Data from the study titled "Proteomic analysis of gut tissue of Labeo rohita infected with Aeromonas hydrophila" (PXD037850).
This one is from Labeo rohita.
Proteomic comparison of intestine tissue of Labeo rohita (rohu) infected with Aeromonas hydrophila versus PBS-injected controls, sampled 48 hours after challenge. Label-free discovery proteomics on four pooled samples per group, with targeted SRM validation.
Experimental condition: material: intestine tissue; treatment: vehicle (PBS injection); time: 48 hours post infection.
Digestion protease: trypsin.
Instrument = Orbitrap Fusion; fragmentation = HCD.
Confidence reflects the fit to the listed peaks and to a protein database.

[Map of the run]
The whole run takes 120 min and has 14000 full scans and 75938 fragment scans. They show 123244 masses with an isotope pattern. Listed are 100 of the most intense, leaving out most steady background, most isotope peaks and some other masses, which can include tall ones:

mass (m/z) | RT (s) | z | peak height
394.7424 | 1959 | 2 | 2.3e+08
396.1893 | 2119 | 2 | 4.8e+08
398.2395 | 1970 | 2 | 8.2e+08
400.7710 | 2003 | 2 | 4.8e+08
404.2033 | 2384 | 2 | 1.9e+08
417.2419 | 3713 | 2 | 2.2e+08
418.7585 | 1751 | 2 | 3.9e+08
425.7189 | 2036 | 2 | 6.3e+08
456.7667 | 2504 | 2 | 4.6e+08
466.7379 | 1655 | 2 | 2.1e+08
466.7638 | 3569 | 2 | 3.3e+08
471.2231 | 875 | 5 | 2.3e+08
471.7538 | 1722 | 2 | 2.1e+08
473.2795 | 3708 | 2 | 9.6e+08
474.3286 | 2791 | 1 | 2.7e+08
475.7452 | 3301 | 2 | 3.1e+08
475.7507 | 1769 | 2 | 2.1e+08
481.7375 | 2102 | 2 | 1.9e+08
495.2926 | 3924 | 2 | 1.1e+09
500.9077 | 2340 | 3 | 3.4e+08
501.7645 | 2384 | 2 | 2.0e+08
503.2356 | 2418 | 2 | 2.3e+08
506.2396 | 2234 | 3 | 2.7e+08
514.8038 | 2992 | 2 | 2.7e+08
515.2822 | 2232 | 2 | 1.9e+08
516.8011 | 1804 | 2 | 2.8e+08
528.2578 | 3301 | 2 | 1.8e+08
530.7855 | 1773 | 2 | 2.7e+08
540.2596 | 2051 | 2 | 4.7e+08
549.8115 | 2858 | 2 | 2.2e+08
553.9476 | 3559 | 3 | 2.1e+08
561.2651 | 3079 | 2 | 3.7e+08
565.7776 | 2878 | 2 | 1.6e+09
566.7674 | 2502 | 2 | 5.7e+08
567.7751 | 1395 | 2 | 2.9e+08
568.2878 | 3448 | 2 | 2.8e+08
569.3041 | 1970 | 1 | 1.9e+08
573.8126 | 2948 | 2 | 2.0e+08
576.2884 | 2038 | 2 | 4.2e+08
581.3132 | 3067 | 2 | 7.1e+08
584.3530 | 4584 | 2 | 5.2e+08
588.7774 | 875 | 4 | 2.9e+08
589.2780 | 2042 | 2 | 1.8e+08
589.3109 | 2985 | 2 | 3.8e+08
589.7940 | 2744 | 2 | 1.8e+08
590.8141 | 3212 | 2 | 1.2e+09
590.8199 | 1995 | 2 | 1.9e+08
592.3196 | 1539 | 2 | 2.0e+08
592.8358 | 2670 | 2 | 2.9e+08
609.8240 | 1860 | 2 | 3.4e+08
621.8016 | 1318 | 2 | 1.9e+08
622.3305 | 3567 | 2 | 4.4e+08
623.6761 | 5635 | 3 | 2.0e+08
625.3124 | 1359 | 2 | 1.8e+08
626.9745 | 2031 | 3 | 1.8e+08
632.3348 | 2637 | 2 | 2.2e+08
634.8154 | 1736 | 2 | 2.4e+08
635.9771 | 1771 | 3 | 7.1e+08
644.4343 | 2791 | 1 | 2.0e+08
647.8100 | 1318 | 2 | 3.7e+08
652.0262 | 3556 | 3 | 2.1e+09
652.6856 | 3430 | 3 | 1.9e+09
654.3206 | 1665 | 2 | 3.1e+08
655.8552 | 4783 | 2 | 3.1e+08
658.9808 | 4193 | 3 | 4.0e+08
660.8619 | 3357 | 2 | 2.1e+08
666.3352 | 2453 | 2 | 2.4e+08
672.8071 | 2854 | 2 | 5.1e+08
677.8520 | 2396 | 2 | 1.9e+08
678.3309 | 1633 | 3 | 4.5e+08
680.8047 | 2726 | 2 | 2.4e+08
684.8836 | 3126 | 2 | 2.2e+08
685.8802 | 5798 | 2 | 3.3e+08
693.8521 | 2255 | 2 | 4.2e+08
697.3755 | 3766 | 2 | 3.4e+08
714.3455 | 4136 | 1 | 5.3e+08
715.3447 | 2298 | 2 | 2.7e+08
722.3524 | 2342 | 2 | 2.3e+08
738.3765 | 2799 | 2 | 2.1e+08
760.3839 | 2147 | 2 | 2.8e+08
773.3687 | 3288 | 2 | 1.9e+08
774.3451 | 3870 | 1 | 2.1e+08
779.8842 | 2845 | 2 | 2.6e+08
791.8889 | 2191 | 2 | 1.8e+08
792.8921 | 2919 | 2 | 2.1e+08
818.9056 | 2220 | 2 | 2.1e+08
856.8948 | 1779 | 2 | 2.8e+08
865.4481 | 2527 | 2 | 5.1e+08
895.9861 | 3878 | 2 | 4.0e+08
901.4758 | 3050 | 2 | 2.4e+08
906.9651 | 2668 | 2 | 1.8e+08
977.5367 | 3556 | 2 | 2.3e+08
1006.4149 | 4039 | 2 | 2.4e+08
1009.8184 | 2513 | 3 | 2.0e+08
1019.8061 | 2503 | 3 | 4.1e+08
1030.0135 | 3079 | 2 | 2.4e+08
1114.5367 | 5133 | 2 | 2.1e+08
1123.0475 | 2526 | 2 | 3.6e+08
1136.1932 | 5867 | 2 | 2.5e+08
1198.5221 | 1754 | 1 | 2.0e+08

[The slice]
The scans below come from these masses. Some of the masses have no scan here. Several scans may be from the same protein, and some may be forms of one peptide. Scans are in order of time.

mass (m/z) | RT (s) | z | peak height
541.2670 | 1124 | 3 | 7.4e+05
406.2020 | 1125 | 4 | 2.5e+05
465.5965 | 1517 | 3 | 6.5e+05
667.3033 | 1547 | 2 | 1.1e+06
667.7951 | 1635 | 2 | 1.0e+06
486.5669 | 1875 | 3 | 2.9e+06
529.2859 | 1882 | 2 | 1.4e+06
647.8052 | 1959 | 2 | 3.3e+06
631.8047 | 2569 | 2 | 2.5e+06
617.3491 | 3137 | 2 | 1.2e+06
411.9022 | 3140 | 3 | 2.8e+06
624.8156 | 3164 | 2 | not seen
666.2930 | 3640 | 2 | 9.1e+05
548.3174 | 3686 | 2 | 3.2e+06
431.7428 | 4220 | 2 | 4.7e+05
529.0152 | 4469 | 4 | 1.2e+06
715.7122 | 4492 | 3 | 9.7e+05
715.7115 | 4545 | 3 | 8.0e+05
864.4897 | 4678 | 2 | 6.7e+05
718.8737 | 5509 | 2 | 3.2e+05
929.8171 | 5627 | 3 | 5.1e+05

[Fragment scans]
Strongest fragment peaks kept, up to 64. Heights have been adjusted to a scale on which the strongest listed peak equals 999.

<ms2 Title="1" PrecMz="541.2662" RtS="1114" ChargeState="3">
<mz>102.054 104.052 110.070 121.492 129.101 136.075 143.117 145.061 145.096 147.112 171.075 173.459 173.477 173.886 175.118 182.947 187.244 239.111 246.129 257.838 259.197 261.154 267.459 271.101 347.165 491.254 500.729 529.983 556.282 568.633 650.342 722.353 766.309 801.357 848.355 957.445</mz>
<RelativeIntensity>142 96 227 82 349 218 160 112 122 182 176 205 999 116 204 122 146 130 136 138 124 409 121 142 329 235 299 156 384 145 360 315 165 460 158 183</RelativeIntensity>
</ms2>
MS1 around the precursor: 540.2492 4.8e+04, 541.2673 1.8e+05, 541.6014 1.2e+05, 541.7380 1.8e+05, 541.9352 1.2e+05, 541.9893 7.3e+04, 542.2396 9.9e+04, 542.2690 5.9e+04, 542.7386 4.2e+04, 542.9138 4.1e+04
Rank 1: THGVAQAGVNMGSQHK
Probability correct: 90%
Alternatives: none close
From: Gamma-adducin isoform X1 (ROHU_012345, A0A498LDW5)
Marked peaks: 801.357 is y7 | 556.282 is y5 | 129.101 is y1-H2O | 722.353 is b8 | 110.070 is H immonium | 957.445 is y9 | 147.112 is y1 | 239.111 is b2 | 104.052 is M immonium

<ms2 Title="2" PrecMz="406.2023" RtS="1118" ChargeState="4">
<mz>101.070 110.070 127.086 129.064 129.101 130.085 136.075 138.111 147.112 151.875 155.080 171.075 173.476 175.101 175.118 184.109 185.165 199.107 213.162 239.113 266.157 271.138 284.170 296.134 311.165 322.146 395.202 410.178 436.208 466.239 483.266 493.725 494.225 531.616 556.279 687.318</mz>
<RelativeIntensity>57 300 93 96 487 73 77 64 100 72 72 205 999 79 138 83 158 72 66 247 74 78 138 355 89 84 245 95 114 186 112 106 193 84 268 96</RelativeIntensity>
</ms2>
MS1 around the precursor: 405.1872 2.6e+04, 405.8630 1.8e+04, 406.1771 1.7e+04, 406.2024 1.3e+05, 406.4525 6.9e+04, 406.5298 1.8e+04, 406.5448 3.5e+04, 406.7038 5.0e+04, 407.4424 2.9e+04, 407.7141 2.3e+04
Same neutral mass as scan 1, in a different charge state and at about the same time. Recurring here: scan 1's b2, y1 and y5.
Rank 1: THGVAQAGVNMGSQHK
Probability correct: 99%
Alternatives: none close
From: Gamma-adducin isoform X1 (ROHU_012345, A0A498LDW5)
Marked peaks: 129.101 is y1-H2O | 296.134 is b3 | 110.070 is H immonium | 556.279 is y5 | 239.113 is b2 | 395.202 is b4 | 466.239 is b5 | 284.170 is y2 | 147.112 is y1 | 687.318 is y6 | 410.178 is internal GSQH | 271.138 is internal AQA | 130.085 is y1-NH3 | 101.070 is Q immonium

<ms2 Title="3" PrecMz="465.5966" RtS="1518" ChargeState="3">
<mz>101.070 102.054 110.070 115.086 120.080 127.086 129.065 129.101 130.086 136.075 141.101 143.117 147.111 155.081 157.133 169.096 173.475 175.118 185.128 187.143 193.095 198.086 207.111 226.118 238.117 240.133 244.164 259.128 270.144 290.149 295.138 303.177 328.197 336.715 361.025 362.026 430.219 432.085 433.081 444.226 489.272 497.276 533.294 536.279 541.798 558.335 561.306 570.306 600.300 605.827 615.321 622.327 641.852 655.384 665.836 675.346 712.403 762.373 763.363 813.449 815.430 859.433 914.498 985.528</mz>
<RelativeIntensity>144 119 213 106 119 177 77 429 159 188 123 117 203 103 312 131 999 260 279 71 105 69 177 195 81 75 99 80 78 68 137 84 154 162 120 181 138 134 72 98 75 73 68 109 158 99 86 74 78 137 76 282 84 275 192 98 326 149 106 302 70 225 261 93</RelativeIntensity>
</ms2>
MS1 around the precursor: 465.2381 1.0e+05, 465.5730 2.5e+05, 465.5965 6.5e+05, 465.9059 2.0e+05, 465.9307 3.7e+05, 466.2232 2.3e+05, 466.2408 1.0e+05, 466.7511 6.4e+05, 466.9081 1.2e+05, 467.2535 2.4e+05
Rank 1: IAAGPATTGPGTRPK
Probability correct: 99%
Alternatives: none close
From: AP2-interacting clathrin-endocytosis protein (H4Q32_004929, A0ABQ8N0A3)
Marked peaks: 129.101 is y1-H2O | 712.403 is y7 | 157.133 is a2 | 813.449 is y8 | 185.128 is b2 | 655.384 is y6 | 914.498 is y9 | 147.111 is y1 | 226.118 is internal AGP | 130.086 is y1-NH3 | 541.798 is y11^2 | 328.197 is y6^2 | 605.827 is y13^2 | 558.335 is y5 | 244.164 is y2 | 985.528 is y10 | 561.306 is y12-H2O^2 | 270.144 is internal PAT | 570.306 is y12^2

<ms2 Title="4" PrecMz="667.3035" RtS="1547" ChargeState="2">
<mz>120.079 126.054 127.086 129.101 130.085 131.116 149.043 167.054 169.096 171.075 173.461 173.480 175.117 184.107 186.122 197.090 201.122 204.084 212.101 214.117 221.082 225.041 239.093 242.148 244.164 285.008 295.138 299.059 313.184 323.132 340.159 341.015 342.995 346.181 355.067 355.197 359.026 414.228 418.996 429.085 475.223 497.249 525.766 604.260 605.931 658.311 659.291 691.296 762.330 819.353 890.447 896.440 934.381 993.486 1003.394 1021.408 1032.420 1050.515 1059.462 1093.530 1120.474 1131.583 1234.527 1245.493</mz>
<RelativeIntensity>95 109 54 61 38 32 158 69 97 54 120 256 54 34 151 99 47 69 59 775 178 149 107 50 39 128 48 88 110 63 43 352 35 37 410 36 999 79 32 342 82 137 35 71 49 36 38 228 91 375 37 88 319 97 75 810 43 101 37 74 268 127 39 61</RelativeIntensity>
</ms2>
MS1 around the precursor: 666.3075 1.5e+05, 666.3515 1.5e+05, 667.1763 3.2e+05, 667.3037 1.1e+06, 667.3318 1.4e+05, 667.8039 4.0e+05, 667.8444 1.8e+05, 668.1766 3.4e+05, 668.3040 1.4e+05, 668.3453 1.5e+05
Rank 1: VNVSDGASEENGR
Probability correct: 99%
Alternatives: none close
From: Gamma-adducin isoform X1 (ROHU_012345, A0A498LDW5)
Marked peaks: 1021.408 is y10 | 214.117 is b2 | 819.353 is y8 | 934.381 is y9 | 1120.474 is y11 | 691.296 is y6 | 186.122 is a2 | 313.184 is b3 | 197.090 is b2-NH3 | 762.330 is y7 | 475.223 is y4 | 1003.394 is y10-H2O | 604.260 is y5 | 175.117 is y1 | 1234.527 is y12 | 346.181 is y3

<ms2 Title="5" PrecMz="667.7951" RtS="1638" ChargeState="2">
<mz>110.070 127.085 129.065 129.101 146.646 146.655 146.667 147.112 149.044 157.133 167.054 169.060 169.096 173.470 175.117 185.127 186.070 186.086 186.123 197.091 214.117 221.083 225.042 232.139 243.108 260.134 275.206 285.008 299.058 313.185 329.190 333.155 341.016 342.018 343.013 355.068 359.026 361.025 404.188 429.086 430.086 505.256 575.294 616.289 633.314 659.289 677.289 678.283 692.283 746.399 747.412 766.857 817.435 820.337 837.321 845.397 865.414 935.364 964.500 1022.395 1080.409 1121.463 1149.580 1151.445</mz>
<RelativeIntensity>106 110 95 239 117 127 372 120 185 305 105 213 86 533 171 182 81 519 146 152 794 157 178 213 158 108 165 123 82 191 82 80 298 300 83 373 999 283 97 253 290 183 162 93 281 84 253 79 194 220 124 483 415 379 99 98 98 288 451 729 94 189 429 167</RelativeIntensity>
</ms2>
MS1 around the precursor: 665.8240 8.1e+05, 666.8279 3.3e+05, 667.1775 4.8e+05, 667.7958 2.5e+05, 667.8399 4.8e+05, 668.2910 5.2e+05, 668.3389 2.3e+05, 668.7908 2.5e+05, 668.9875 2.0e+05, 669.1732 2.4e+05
Compared with scan 4, the neutral mass is about 0.98 Da heavier. Recurring here: scan 4's b2, b3 and y1. Shifted by that mass: scan 4's y6 to 692.283, y8 to 820.337, y9 to 935.364, y10 to 1022.395, y11 to 1121.463.
Rank 1: VNVSDGASEEN(+0.98)GR
Probability correct: 95%
Alternatives: none close
From: Gamma-adducin isoform X1 (ROHU_012345, A0A498LDW5)
Marked peaks: 214.117 is b2 | 1022.395 is y10 | 820.337 is y8 | 935.364 is y9 | 232.139 is y2 | 692.283 is y6 | 313.185 is b3 | 1121.463 is y11 | 175.117 is y1 | 197.091 is b2-NH3 | 186.123 is a2

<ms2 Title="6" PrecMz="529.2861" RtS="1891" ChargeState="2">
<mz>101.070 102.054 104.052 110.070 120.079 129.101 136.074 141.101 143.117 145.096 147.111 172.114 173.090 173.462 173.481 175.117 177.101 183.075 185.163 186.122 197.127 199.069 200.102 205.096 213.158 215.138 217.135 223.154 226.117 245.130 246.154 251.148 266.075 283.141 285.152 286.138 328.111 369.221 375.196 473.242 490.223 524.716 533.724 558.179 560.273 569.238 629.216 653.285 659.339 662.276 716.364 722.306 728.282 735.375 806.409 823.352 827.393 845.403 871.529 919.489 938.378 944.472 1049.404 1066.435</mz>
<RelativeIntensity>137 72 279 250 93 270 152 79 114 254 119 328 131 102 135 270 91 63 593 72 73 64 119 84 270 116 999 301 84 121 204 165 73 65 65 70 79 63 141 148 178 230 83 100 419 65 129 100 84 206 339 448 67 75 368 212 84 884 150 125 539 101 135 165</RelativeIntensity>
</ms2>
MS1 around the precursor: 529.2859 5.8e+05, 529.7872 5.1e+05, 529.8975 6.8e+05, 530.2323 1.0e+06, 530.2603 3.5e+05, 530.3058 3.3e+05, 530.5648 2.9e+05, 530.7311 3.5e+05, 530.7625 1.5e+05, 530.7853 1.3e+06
Rank 1: IVEGVSGPGSR
Probability correct: 99%
Alternatives: none close
From: Uncharacterized protein (ROHU_036028, A0A498NP39)
Marked peaks: 845.403 is y9 | 185.163 is a2 | 560.273 is y6 | 716.364 is y8 | 213.158 is b2 | 175.117 is y1 | 473.242 is y5 | 944.472 is y10 | 659.339 is y7 | 827.393 is y9-H2O | 102.054 is E immonium | 286.138 is internal VEG

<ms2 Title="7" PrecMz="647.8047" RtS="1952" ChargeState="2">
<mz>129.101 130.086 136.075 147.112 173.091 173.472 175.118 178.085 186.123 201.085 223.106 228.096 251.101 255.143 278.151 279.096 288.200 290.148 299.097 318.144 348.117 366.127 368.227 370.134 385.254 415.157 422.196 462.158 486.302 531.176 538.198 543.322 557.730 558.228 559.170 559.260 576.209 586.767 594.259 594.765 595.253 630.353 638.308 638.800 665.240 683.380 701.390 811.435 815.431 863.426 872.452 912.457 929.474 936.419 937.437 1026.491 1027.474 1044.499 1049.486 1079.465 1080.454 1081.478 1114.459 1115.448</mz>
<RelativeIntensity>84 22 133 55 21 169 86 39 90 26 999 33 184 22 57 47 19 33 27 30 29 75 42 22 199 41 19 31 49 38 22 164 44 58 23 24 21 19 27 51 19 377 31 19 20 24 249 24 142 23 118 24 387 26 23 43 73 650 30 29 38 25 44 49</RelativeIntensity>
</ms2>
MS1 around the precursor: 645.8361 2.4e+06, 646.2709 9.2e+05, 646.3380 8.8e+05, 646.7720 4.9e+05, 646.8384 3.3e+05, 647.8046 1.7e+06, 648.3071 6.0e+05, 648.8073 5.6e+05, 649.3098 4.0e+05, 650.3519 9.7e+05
Rank 1: SYDGGNASGTPIR
Probability correct: 99%
Alternatives: none close
From: Gamma-adducin isoform X1 (ROHU_012345, A0A498LDW5)
Marked peaks: 223.106 is a2 | 1044.499 is y11 | 929.474 is y10 | 630.353 is y6 | 701.390 is y7 | 385.254 is y3 | 251.101 is b2 | 543.322 is y5 | 815.431 is y8 | 136.075 is Y immonium | 872.452 is y9 | 175.118 is y1 | 366.127 is b3 | 1027.474 is y11-NH3 | 486.302 is y4 | 279.096 is internal YD | 1026.491 is y11-H2O | 368.227 is y3-NH3 | 462.158 is b5-H2O | 348.117 is b3-H2O | 683.380 is y7-H2O | 288.200 is y2 | 638.800 is parent-H2O^2

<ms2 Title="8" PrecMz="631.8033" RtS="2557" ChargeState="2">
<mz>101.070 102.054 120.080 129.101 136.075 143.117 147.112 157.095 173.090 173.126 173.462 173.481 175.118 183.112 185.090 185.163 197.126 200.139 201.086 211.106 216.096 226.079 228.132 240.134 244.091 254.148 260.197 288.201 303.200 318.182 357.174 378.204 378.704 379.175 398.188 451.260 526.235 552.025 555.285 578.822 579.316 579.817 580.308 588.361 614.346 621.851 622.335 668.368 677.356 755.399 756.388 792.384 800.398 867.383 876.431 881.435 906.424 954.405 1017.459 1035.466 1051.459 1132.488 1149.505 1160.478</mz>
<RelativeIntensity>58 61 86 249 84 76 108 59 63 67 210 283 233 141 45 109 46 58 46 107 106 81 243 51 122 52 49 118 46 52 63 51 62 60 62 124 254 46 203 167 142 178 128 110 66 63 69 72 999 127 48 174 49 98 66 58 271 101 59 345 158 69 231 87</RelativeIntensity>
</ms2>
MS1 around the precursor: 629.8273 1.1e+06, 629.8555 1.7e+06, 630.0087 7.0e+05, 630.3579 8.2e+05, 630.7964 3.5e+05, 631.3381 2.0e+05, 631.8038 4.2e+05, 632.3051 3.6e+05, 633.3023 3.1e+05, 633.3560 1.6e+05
Rank 1: INENDPEYLR
Probability correct: 99%
Alternatives: none close
From: Gamma-adducin isoform X1 (ROHU_012345, A0A498LDW5)
Marked peaks: 677.356 is y5 | 1035.466 is y8 | 906.424 is y7 | 228.132 is b2 | 175.118 is y1 | 1149.505 is y9 | 792.384 is y6 | 580.308 is y4 | 451.260 is y3 | 244.091 is internal NE | 288.201 is y2 | 211.106 is b2-NH3 | 216.096 is internal NE-CO | 136.075 is Y immonium | 226.079 is internal NE-H2O | 1132.488 is y9-NH3 | 357.174 is b3 | 102.054 is E immonium | 1017.459 is y8-H2O | 200.139 is a2

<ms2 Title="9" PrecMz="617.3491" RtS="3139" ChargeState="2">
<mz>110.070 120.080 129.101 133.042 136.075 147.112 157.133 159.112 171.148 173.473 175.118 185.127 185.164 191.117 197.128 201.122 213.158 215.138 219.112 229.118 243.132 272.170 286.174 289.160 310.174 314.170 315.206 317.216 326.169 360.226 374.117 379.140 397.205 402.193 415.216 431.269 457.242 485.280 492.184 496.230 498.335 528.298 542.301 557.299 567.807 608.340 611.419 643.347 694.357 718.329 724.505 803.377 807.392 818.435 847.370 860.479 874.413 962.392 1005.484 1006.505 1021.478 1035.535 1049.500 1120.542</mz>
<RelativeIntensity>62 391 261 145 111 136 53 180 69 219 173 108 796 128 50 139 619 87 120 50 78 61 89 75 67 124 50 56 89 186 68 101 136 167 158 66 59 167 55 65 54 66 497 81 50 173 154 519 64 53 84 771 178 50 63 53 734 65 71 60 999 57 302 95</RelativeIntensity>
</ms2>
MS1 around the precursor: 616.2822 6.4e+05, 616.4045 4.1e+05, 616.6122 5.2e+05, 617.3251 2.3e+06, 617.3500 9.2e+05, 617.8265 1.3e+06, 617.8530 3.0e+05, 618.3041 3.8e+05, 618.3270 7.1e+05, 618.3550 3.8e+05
Rank 1: EQDHILIIPR
Probability correct: 90%
Alternatives: none close
From: Gamma-adducin isoform X1 (ROHU_012345, A0A498LDW5)
Marked peaks: 175.118 is y1 | 608.340 is parent-H2O^2 | 611.419 is y5 | 724.505 is y6 | 110.070 is H immonium | 272.170 is y2 | 492.184 is b4-H2O | 498.335 is y4

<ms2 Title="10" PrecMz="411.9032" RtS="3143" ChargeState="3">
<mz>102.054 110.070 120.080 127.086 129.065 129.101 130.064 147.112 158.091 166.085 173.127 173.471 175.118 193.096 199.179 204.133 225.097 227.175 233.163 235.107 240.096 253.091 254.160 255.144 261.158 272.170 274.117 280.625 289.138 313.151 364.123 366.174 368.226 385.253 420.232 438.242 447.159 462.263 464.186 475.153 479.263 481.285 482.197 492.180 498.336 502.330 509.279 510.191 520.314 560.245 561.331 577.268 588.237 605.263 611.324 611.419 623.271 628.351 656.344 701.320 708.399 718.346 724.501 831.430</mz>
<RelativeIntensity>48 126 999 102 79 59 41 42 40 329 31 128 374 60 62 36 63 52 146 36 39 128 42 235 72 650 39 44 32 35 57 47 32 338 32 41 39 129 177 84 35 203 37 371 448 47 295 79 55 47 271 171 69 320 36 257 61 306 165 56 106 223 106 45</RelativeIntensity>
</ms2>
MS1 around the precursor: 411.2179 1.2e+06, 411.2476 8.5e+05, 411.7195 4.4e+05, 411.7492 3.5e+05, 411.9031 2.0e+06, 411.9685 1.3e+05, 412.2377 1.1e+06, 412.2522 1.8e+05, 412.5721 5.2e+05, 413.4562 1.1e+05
The same neutral mass as scan 9, at another charge and at about the same time. Recurring here: scan 9's y1, y2, y4, y5 and y6.
Rank 1: EQDHILIIPR
Probability correct: 99%
Alternatives: none close
From: Gamma-adducin isoform X1 (ROHU_012345, A0A498LDW5)
Marked peaks: 272.170 is y2 | 498.336 is y4 | 175.118 is y1 | 492.180 is b4-H2O | 385.253 is y3 | 605.263 is b5-H2O | 611.419 is y5 | 255.144 is y2-NH3 | 718.346 is b6-H2O | 253.091 is internal DH | 110.070 is H immonium | 724.501 is y6 | 510.191 is b4 | 225.097 is internal DH-CO | 199.179 is internal IL-CO | 623.271 is b5 | 227.175 is internal IL | 102.054 is a1 | 366.174 is internal DHI | 831.430 is b7-H2O | 254.160 is y2-H2O | 158.091 is y1-NH3 | 240.096 is b2-H2O | 482.197 is a4 | 368.226 is y3-NH3

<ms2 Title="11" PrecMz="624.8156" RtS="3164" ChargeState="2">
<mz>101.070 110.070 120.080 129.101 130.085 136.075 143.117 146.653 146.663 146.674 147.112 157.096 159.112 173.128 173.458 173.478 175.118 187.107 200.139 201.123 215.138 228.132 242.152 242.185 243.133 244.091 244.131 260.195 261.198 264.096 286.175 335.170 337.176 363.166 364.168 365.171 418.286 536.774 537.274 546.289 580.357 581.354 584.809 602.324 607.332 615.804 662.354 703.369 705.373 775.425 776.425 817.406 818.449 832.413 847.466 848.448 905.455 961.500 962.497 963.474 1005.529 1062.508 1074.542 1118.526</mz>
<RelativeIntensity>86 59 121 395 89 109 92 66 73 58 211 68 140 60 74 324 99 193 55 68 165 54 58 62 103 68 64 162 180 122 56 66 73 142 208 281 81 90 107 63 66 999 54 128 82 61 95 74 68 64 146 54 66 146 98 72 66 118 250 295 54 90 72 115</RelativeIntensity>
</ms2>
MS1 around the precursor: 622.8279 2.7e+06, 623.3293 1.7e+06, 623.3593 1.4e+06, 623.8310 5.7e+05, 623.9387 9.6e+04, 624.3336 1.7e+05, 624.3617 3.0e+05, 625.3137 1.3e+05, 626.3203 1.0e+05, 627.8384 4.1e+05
Rank 1: SVVMETLNEAR
Probability correct: 99%
Alternatives: none close
From: Uncharacterized protein (ROHU_036028, A0A498NP39)
Marked peaks: 187.107 is b2 | 832.413 is y7 | 159.112 is a2 | 602.324 is y5 | 175.118 is y1 | 703.369 is y6 | 615.804 is parent-H2O^2 | 286.175 is b3

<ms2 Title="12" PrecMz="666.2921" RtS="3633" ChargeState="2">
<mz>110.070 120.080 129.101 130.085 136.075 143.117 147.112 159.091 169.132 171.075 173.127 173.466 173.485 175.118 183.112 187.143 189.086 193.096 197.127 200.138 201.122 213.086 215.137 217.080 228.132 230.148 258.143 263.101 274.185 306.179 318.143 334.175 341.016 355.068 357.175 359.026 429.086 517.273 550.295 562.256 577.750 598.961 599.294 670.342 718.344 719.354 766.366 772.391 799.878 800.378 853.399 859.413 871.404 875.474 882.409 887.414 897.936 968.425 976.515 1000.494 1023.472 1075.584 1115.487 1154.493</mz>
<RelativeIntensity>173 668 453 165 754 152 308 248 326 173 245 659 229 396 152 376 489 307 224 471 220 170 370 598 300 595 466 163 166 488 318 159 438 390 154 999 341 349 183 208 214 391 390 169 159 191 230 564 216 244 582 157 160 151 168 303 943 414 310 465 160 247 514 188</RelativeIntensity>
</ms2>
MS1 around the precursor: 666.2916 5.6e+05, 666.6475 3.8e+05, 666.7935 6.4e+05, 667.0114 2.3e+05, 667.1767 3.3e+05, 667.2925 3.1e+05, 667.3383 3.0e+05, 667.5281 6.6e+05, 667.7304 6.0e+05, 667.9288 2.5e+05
Rank 1: SEFDSSEFEVR
Probability correct: 99%
Alternatives: none close
From: Sorting nexin-7 isoform X1 (ROHU_019666, A0A498NDM4)
Marked peaks: 120.080 is F immonium | 217.080 is b2 | 853.399 is y7 | 1115.487 is y9 | 189.086 is a2 | 968.425 is y8 | 175.118 is y1 | 766.366 is y6 | 550.295 is y4 | 274.185 is y2

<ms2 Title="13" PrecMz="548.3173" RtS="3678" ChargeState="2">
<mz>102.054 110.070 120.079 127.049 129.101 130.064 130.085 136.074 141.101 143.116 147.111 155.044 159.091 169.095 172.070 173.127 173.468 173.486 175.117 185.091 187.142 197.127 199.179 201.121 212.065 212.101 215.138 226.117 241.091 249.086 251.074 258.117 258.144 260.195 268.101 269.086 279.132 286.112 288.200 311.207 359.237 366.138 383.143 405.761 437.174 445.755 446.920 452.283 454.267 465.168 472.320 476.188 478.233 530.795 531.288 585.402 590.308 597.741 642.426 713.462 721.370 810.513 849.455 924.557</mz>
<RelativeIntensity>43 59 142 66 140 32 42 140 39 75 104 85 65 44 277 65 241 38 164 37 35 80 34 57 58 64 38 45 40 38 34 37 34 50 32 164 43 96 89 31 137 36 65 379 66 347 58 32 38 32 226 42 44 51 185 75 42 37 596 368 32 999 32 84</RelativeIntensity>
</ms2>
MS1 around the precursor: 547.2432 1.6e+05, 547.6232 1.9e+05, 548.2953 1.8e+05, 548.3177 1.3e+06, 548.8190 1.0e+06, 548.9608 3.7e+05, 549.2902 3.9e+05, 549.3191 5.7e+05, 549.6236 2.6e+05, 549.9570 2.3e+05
Rank 1: GNNPAGLLALR
Probability correct: 99%
Alternatives: none close
From: Gamma-adducin isoform X1 (ROHU_012345, A0A498LDW5)
Marked peaks: 810.513 is y8 | 642.426 is y6 | 405.761 is y8^2 | 713.462 is y7 | 172.070 is b2 | 472.320 is y4 | 175.117 is y1 | 269.086 is b3-NH3 | 359.237 is y3 | 286.112 is b3 | 288.200 is y2 | 155.044 is b2-NH3 | 924.557 is y9 | 585.402 is y5 | 437.174 is b5-NH3 | 212.101 is internal NP | 226.117 is internal PAG | 169.095 is internal PA | 141.101 is internal PA-CO | 454.267 is y9-NH3^2 | 258.117 is a3 | 366.138 is b4-NH3 | 452.283 is internal PAGLL | 268.101 is b3-H2O

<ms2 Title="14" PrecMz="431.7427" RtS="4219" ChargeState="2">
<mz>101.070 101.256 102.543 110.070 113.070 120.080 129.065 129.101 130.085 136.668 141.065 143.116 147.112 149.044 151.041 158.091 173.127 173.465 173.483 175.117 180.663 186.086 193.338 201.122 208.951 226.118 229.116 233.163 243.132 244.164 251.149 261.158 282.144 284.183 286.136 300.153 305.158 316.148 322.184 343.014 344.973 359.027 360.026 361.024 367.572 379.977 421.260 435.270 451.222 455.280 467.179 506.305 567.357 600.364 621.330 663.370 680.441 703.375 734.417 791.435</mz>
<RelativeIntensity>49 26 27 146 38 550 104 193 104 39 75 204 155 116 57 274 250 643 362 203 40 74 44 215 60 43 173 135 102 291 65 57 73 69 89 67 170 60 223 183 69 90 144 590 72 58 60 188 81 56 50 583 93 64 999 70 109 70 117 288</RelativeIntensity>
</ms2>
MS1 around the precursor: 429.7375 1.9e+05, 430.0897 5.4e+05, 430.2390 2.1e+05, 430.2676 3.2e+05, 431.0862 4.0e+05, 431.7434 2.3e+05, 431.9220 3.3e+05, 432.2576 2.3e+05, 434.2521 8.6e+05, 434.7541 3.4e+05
Rank 1: AGLDALFR
Probability correct: 99%
Alternatives: none close
From: 26S proteasome non-ATPase regulatory subunit 5 (H4Q32_019733, A0ABQ8LLT5)
Marked peaks: 621.330 is y5 | 506.305 is y4 | 120.080 is F immonium | 791.435 is y7 | 158.091 is y1-NH3 | 322.184 is y2 | 175.117 is y1 | 435.270 is y3 | 305.158 is y2-NH3 | 734.417 is y6 | 129.065 is b2 | 286.136 is internal GLD | 300.153 is internal LDA | 101.070 is a2

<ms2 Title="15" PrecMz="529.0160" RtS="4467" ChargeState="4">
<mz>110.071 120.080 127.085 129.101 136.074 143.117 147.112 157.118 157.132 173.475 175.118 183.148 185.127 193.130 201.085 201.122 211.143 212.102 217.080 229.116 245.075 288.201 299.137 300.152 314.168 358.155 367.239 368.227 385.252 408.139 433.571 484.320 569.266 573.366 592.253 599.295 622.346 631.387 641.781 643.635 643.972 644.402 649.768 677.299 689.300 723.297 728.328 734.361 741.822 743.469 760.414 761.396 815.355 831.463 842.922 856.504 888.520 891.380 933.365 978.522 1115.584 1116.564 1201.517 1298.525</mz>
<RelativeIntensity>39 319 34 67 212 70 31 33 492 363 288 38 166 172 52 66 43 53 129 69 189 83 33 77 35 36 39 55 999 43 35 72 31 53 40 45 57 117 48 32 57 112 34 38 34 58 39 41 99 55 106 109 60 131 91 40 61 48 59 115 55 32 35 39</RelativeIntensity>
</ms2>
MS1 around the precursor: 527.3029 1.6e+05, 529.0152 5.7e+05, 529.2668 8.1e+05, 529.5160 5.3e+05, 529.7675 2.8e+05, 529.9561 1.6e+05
Rank 1: ALDEYYDKHFAEFVPLR
Probability correct: 99%
Alternatives: none close
From: H(+)-transporting two-sector ATPase (H4Q32_020190, A0ABQ8LFA2)
Marked peaks: 385.252 is y3 | 157.132 is a2 | 120.080 is F immonium | 175.118 is y1 | 136.074 is Y immonium | 245.075 is internal DE | 193.130 is y3^2 | 185.127 is b2 | 831.463 is y7 | 217.080 is internal DE-CO | 631.387 is y5 | 978.522 is y8 | 761.396 is y12^2 | 741.822 is b12^2 | 842.922 is y13^2 | 288.201 is y2 | 300.152 is b3 | 484.320 is y4 | 229.116 is internal LD | 201.122 is internal LD-CO | 815.355 is b13^2 | 622.346 is y10^2 | 643.972 is y15^3 isotope | 368.227 is y3-NH3 | 1115.584 is y9 | 201.085 is internal AE | 641.781 is b10^2 | 408.139 is internal DEY | 211.143 is internal PL | 592.253 is b5 | 110.071 is H immonium | 367.239 is y3-H2O | 183.148 is internal PL-CO | 677.299 is b11^2 | 358.155 is internal LDE | 643.635 is y15^3

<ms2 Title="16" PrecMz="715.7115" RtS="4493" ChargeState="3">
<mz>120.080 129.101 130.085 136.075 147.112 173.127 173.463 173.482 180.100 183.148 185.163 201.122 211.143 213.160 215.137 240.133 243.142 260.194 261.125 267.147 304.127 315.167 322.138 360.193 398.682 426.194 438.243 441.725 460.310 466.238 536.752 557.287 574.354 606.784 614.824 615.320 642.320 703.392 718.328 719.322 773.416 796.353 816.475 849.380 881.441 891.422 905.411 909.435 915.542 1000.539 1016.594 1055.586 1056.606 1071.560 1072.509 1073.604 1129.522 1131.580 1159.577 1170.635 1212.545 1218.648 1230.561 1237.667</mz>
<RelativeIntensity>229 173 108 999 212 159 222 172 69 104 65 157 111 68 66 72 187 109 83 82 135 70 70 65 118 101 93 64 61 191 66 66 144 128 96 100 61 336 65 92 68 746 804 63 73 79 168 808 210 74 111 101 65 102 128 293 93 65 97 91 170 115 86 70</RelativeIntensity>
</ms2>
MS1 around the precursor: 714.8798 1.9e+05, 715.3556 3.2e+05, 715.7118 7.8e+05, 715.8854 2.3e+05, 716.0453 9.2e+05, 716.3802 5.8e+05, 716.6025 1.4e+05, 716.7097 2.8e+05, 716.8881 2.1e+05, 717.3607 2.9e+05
Rank 1: AGSHITGGDIYGTVLENSLIK
Probability correct: 99%
Alternatives: none close
From: H(+)-transporting two-sector ATPase (H4Q32_020190, A0ABQ8LFA2)
Marked peaks: 136.075 is Y immonium | 909.435 is b10 | 816.475 is y7 | 796.353 is b9 | 703.392 is y6 | 1073.604 is y10 | 147.112 is y1 | 915.542 is y8 | 466.238 is b5 | 129.101 is y1-H2O | 1212.545 is b13-H2O | 173.127 is internal TV-CO | 201.122 is internal TV | 574.354 is y5 | 304.127 is internal YGT-H2O | 606.784 is b13-H2O^2 | 1072.509 is b11 | 398.682 is b9^2 | 1218.648 is y11-H2O | 1016.594 is y9 | 260.194 is y2 | 130.085 is y1-NH3 | 438.243 is a5 | 1129.522 is b12 | 1230.561 is b13 | 891.422 is b10-H2O | 881.441 is a10 | 322.138 is internal YGT | 213.160 is internal VL | 215.137 is internal IT | 536.752 is b11^2 | 185.163 is internal VL-CO | 460.310 is y4

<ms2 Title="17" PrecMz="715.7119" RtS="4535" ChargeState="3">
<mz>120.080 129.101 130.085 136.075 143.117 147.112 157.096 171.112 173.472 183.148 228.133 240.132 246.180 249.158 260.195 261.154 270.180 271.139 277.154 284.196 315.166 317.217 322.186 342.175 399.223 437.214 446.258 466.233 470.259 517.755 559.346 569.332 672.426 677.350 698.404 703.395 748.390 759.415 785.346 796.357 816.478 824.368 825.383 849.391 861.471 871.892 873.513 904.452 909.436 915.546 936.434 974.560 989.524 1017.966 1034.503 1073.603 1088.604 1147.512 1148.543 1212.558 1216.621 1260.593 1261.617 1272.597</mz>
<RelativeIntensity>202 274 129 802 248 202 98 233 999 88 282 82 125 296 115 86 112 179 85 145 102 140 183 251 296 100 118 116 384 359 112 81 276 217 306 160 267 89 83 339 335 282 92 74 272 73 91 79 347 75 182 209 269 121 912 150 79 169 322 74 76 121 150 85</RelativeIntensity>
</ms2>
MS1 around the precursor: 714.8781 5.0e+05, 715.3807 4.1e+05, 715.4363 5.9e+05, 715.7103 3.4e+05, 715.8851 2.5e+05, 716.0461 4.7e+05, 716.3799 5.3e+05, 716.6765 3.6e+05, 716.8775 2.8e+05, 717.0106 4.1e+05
The same precursor as scan 16. Shared peaks include that scan's b5, b9, b10, y1, y2, y6, y7 and y8.
Rank 1: AGSHITGGDIYGTVLENSLIK
Probability correct: 90%
Alternatives: none close
From: H(+)-transporting two-sector ATPase (H4Q32_020190, A0ABQ8LFA2)
Marked peaks: 136.075 is Y immonium | 909.436 is b10 | 796.357 is b9 | 816.478 is y7 | 129.101 is y1-H2O | 147.112 is y1 | 703.395 is y6 | 130.085 is y1-NH3 | 466.233 is b5 | 260.195 is y2 | 315.166 is internal NSL | 915.546 is y8 | 1212.558 is b13-H2O
Another precursor seems to contribute: AVLNPLC(+57.02)QVDFR (2+, m/z 716.38): 171.112 is b2 | 284.196 is b3 | 322.186 is y2 | 437.214 is y3 | 824.368 is y6 | 1034.503 is y8 | 1148.543 is y9

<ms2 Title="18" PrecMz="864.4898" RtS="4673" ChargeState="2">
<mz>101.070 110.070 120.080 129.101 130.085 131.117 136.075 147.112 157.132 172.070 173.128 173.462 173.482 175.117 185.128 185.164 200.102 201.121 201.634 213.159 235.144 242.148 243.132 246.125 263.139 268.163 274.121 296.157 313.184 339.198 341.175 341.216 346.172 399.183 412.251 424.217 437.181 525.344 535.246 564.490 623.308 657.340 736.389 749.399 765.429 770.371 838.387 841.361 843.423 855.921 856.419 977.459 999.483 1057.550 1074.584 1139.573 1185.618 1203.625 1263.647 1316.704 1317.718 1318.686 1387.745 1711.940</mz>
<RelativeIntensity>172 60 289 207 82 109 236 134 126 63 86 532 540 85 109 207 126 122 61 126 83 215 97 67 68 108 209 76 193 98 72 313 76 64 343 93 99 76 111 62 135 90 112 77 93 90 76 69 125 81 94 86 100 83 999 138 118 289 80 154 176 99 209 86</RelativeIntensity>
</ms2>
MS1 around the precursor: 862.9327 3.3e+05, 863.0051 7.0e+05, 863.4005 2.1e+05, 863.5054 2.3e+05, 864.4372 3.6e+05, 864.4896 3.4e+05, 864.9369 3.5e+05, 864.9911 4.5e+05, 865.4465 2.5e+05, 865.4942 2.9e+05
Rank 1: VLQALEPIQLAQNYK
Probability correct: 99%
Alternatives: none close
From: 26S proteasome non-ATPase regulatory subunit 5 (H4Q32_019733, A0ABQ8LLT5)
Marked peaks: 1074.584 is y9 | 412.251 is b4 | 341.216 is b3 | 1203.625 is y10 | 136.075 is Y immonium | 242.148 is internal LQ | 1387.745 is y12 | 185.164 is a2 | 129.101 is y1-H2O | 313.184 is internal LQA | 1317.718 is y11 isotope | 101.070 is Q immonium | 1316.704 is y11 | 623.308 is y5 | 147.112 is y1 | 157.132 is internal AL-CO | 213.159 is b2 | 200.102 is internal QA | 1185.618 is y10-H2O | 736.389 is y6 | 535.246 is y4-NH3 | 185.128 is internal AL | 339.198 is internal PIQ | 243.132 is internal LE | 424.217 is y3 | 1057.550 is y9-NH3 | 130.085 is y1-NH3 | 749.399 is y13-H2O^2 | 525.344 is b5

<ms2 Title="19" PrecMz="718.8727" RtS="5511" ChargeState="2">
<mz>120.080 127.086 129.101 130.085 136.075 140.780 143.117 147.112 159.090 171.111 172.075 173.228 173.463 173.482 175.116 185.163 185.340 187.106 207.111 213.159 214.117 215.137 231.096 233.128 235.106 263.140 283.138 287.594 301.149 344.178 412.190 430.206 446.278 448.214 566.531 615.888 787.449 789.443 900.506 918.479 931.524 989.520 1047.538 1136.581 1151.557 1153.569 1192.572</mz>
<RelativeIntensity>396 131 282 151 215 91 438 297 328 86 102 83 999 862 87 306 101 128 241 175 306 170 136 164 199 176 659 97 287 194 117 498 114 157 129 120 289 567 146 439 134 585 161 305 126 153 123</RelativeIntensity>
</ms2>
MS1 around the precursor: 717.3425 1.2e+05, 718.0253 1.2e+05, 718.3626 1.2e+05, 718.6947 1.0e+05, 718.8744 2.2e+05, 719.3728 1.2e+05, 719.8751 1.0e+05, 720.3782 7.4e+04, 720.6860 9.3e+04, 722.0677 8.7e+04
Rank 1: (+43.01)-GLSFAEASASNLVK
Probability correct: 35%
Alternatives: none of these (65%)
From: Gamma-adducin isoform X1 (ROHU_012345, A0A498LDW5), if the peptide is right
Marked peaks: 283.138 is b3-H2O | 989.520 is y10 | 789.443 is y8 | 430.206 is b4-H2O | 918.479 is y9 | 120.080 is F immonium | 214.117 is b2 | 1136.581 is y11 | 147.112 is y1 | 301.149 is b3 | 129.101 is y1-H2O | 448.214 is b4 | 130.085 is y1-NH3

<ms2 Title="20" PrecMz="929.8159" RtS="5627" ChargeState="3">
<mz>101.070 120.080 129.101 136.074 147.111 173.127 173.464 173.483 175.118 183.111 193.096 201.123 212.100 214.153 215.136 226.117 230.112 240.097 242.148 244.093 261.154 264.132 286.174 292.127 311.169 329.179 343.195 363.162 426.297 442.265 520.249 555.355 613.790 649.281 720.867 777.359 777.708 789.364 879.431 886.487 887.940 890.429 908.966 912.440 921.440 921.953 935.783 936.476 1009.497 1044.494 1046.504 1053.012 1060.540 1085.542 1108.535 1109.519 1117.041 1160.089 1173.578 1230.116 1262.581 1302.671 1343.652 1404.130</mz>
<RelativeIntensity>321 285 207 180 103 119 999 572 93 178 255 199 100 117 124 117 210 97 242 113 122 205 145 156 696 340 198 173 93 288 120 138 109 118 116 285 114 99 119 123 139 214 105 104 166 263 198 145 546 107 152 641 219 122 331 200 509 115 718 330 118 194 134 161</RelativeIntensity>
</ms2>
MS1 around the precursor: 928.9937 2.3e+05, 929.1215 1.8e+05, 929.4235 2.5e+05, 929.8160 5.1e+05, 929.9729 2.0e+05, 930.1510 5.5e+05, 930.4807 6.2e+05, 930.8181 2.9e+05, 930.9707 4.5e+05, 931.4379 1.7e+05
Rank 1: VTQILQSPAFRDELEGLIQEQMNK
Probability correct: 99%
Alternatives: none close
From: Gamma-adducin isoform X1 (ROHU_012345, A0A498LDW5)
Marked peaks: 1173.578 is y20^2 | 311.169 is b3-H2O | 1053.012 is y18^2 | 1009.497 is y17^2 | 1117.041 is y19^2 | 329.179 is b3 | 1108.535 is y19-NH3^2 | 1230.116 is y21^2 | 101.070 is Q immonium | 442.265 is b4 | 120.080 is F immonium | 777.359 is y6 | 242.148 is internal QI | 1060.540 is y9 | 890.429 is y7 | 230.112 is internal TQ | 129.101 is y1-H2O | 201.123 is b2 | 343.195 is internal TQI | 1302.671 is y11 | 183.111 is b2-H2O | 555.355 is b5 | 261.154 is y2 | 520.249 is y4 | 173.127 is a2 | 649.281 is y5 | 214.153 is internal QI-CO | 1044.494 is y18-NH3^2 | 147.111 is y1 | 212.100 is internal TQ-H2O

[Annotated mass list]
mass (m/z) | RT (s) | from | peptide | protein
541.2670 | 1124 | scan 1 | THGVAQAGVNMGSQHK | Gamma-adducin isoform X1 (A0A498LDW5)
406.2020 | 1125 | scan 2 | THGVAQAGVNMGSQHK | Gamma-adducin isoform X1 (A0A498LDW5)
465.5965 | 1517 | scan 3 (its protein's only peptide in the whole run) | IAAGPATTGPGTRPK | AP2-interacting clathrin-endocytosis protein (A0ABQ8N0A3) (rests on one peptide)
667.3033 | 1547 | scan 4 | VNVSDGASEENGR | Gamma-adducin isoform X1 (A0A498LDW5)
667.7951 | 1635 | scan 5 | VNVSDGASEEN(+0.98)GR | Gamma-adducin isoform X1 (A0A498LDW5)
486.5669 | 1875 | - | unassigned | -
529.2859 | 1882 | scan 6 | IVEGVSGPGSR | Uncharacterized protein (A0A498NP39)
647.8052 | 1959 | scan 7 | SYDGGNASGTPIR | Gamma-adducin isoform X1 (A0A498LDW5)
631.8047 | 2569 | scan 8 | INENDPEYLR | Gamma-adducin isoform X1 (A0A498LDW5)
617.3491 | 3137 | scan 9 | EQDHILIIPR | Gamma-adducin isoform X1 (A0A498LDW5)
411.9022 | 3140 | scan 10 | EQDHILIIPR | Gamma-adducin isoform X1 (A0A498LDW5)
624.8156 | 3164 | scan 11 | SVVMETLNEAR | Uncharacterized protein (A0A498NP39)
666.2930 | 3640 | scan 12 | SEFDSSEFEVR | Sorting nexin-7 isoform X1 (A0A498NDM4)
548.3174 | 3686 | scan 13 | GNNPAGLLALR | Gamma-adducin isoform X1 (A0A498LDW5)
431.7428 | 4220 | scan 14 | AGLDALFR | 26S proteasome non-ATPase regulatory subunit 5 (A0ABQ8LLT5)
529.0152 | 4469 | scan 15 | ALDEYYDKHFAEFVPLR | H(+)-transporting two-sector ATPase (A0ABQ8LFA2)
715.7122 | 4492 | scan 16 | AGSHITGGDIYGTVLENSLIK | H(+)-transporting two-sector ATPase (A0ABQ8LFA2)
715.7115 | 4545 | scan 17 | AGSHITGGDIYGTVLENSLIK | H(+)-transporting two-sector ATPase (A0ABQ8LFA2)
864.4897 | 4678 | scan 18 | VLQALEPIQLAQNYK | 26S proteasome non-ATPase regulatory subunit 5 (A0ABQ8LLT5)
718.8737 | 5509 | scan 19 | (+43.01)-GLSFAEASASNLVK (only a guess) | Gamma-adducin isoform X1 (A0A498LDW5), if the peptide is right
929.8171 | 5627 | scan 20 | VTQILQSPAFRDELEGLIQEQMNK | Gamma-adducin isoform X1 (A0A498LDW5)

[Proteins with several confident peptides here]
- Scans 1, 2, 4, 5, 7, 8, 9, 10, 13 and 20: 7 peptides of Gamma-adducin isoform X1 (ROHU_012345, A0A498LDW5). These scans cover residues 28-37, 58-92, 168-177, 345-360, 446-458 and 466-478 of its 682 residues. Scan 19 may belong here too.
- Scans 6 and 11: 2 peptides of Uncharacterized protein (ROHU_036028, A0A498NP39). These scans cover residues 25-35 and 1547-1557 of its 1682 residues.
- Scans 14 and 18: 2 peptides of 26S proteasome non-ATPase regulatory subunit 5 (H4Q32_019733, A0ABQ8LLT5). These scans cover residues 71-85 and 157-164 of its 503 residues.
- Scans 15, 16 and 17: 2 peptides of H(+)-transporting two-sector ATPase (H4Q32_020190, A0ABQ8LFA2). These scans cover residues 143-163 and 460-476 of its 617 residues.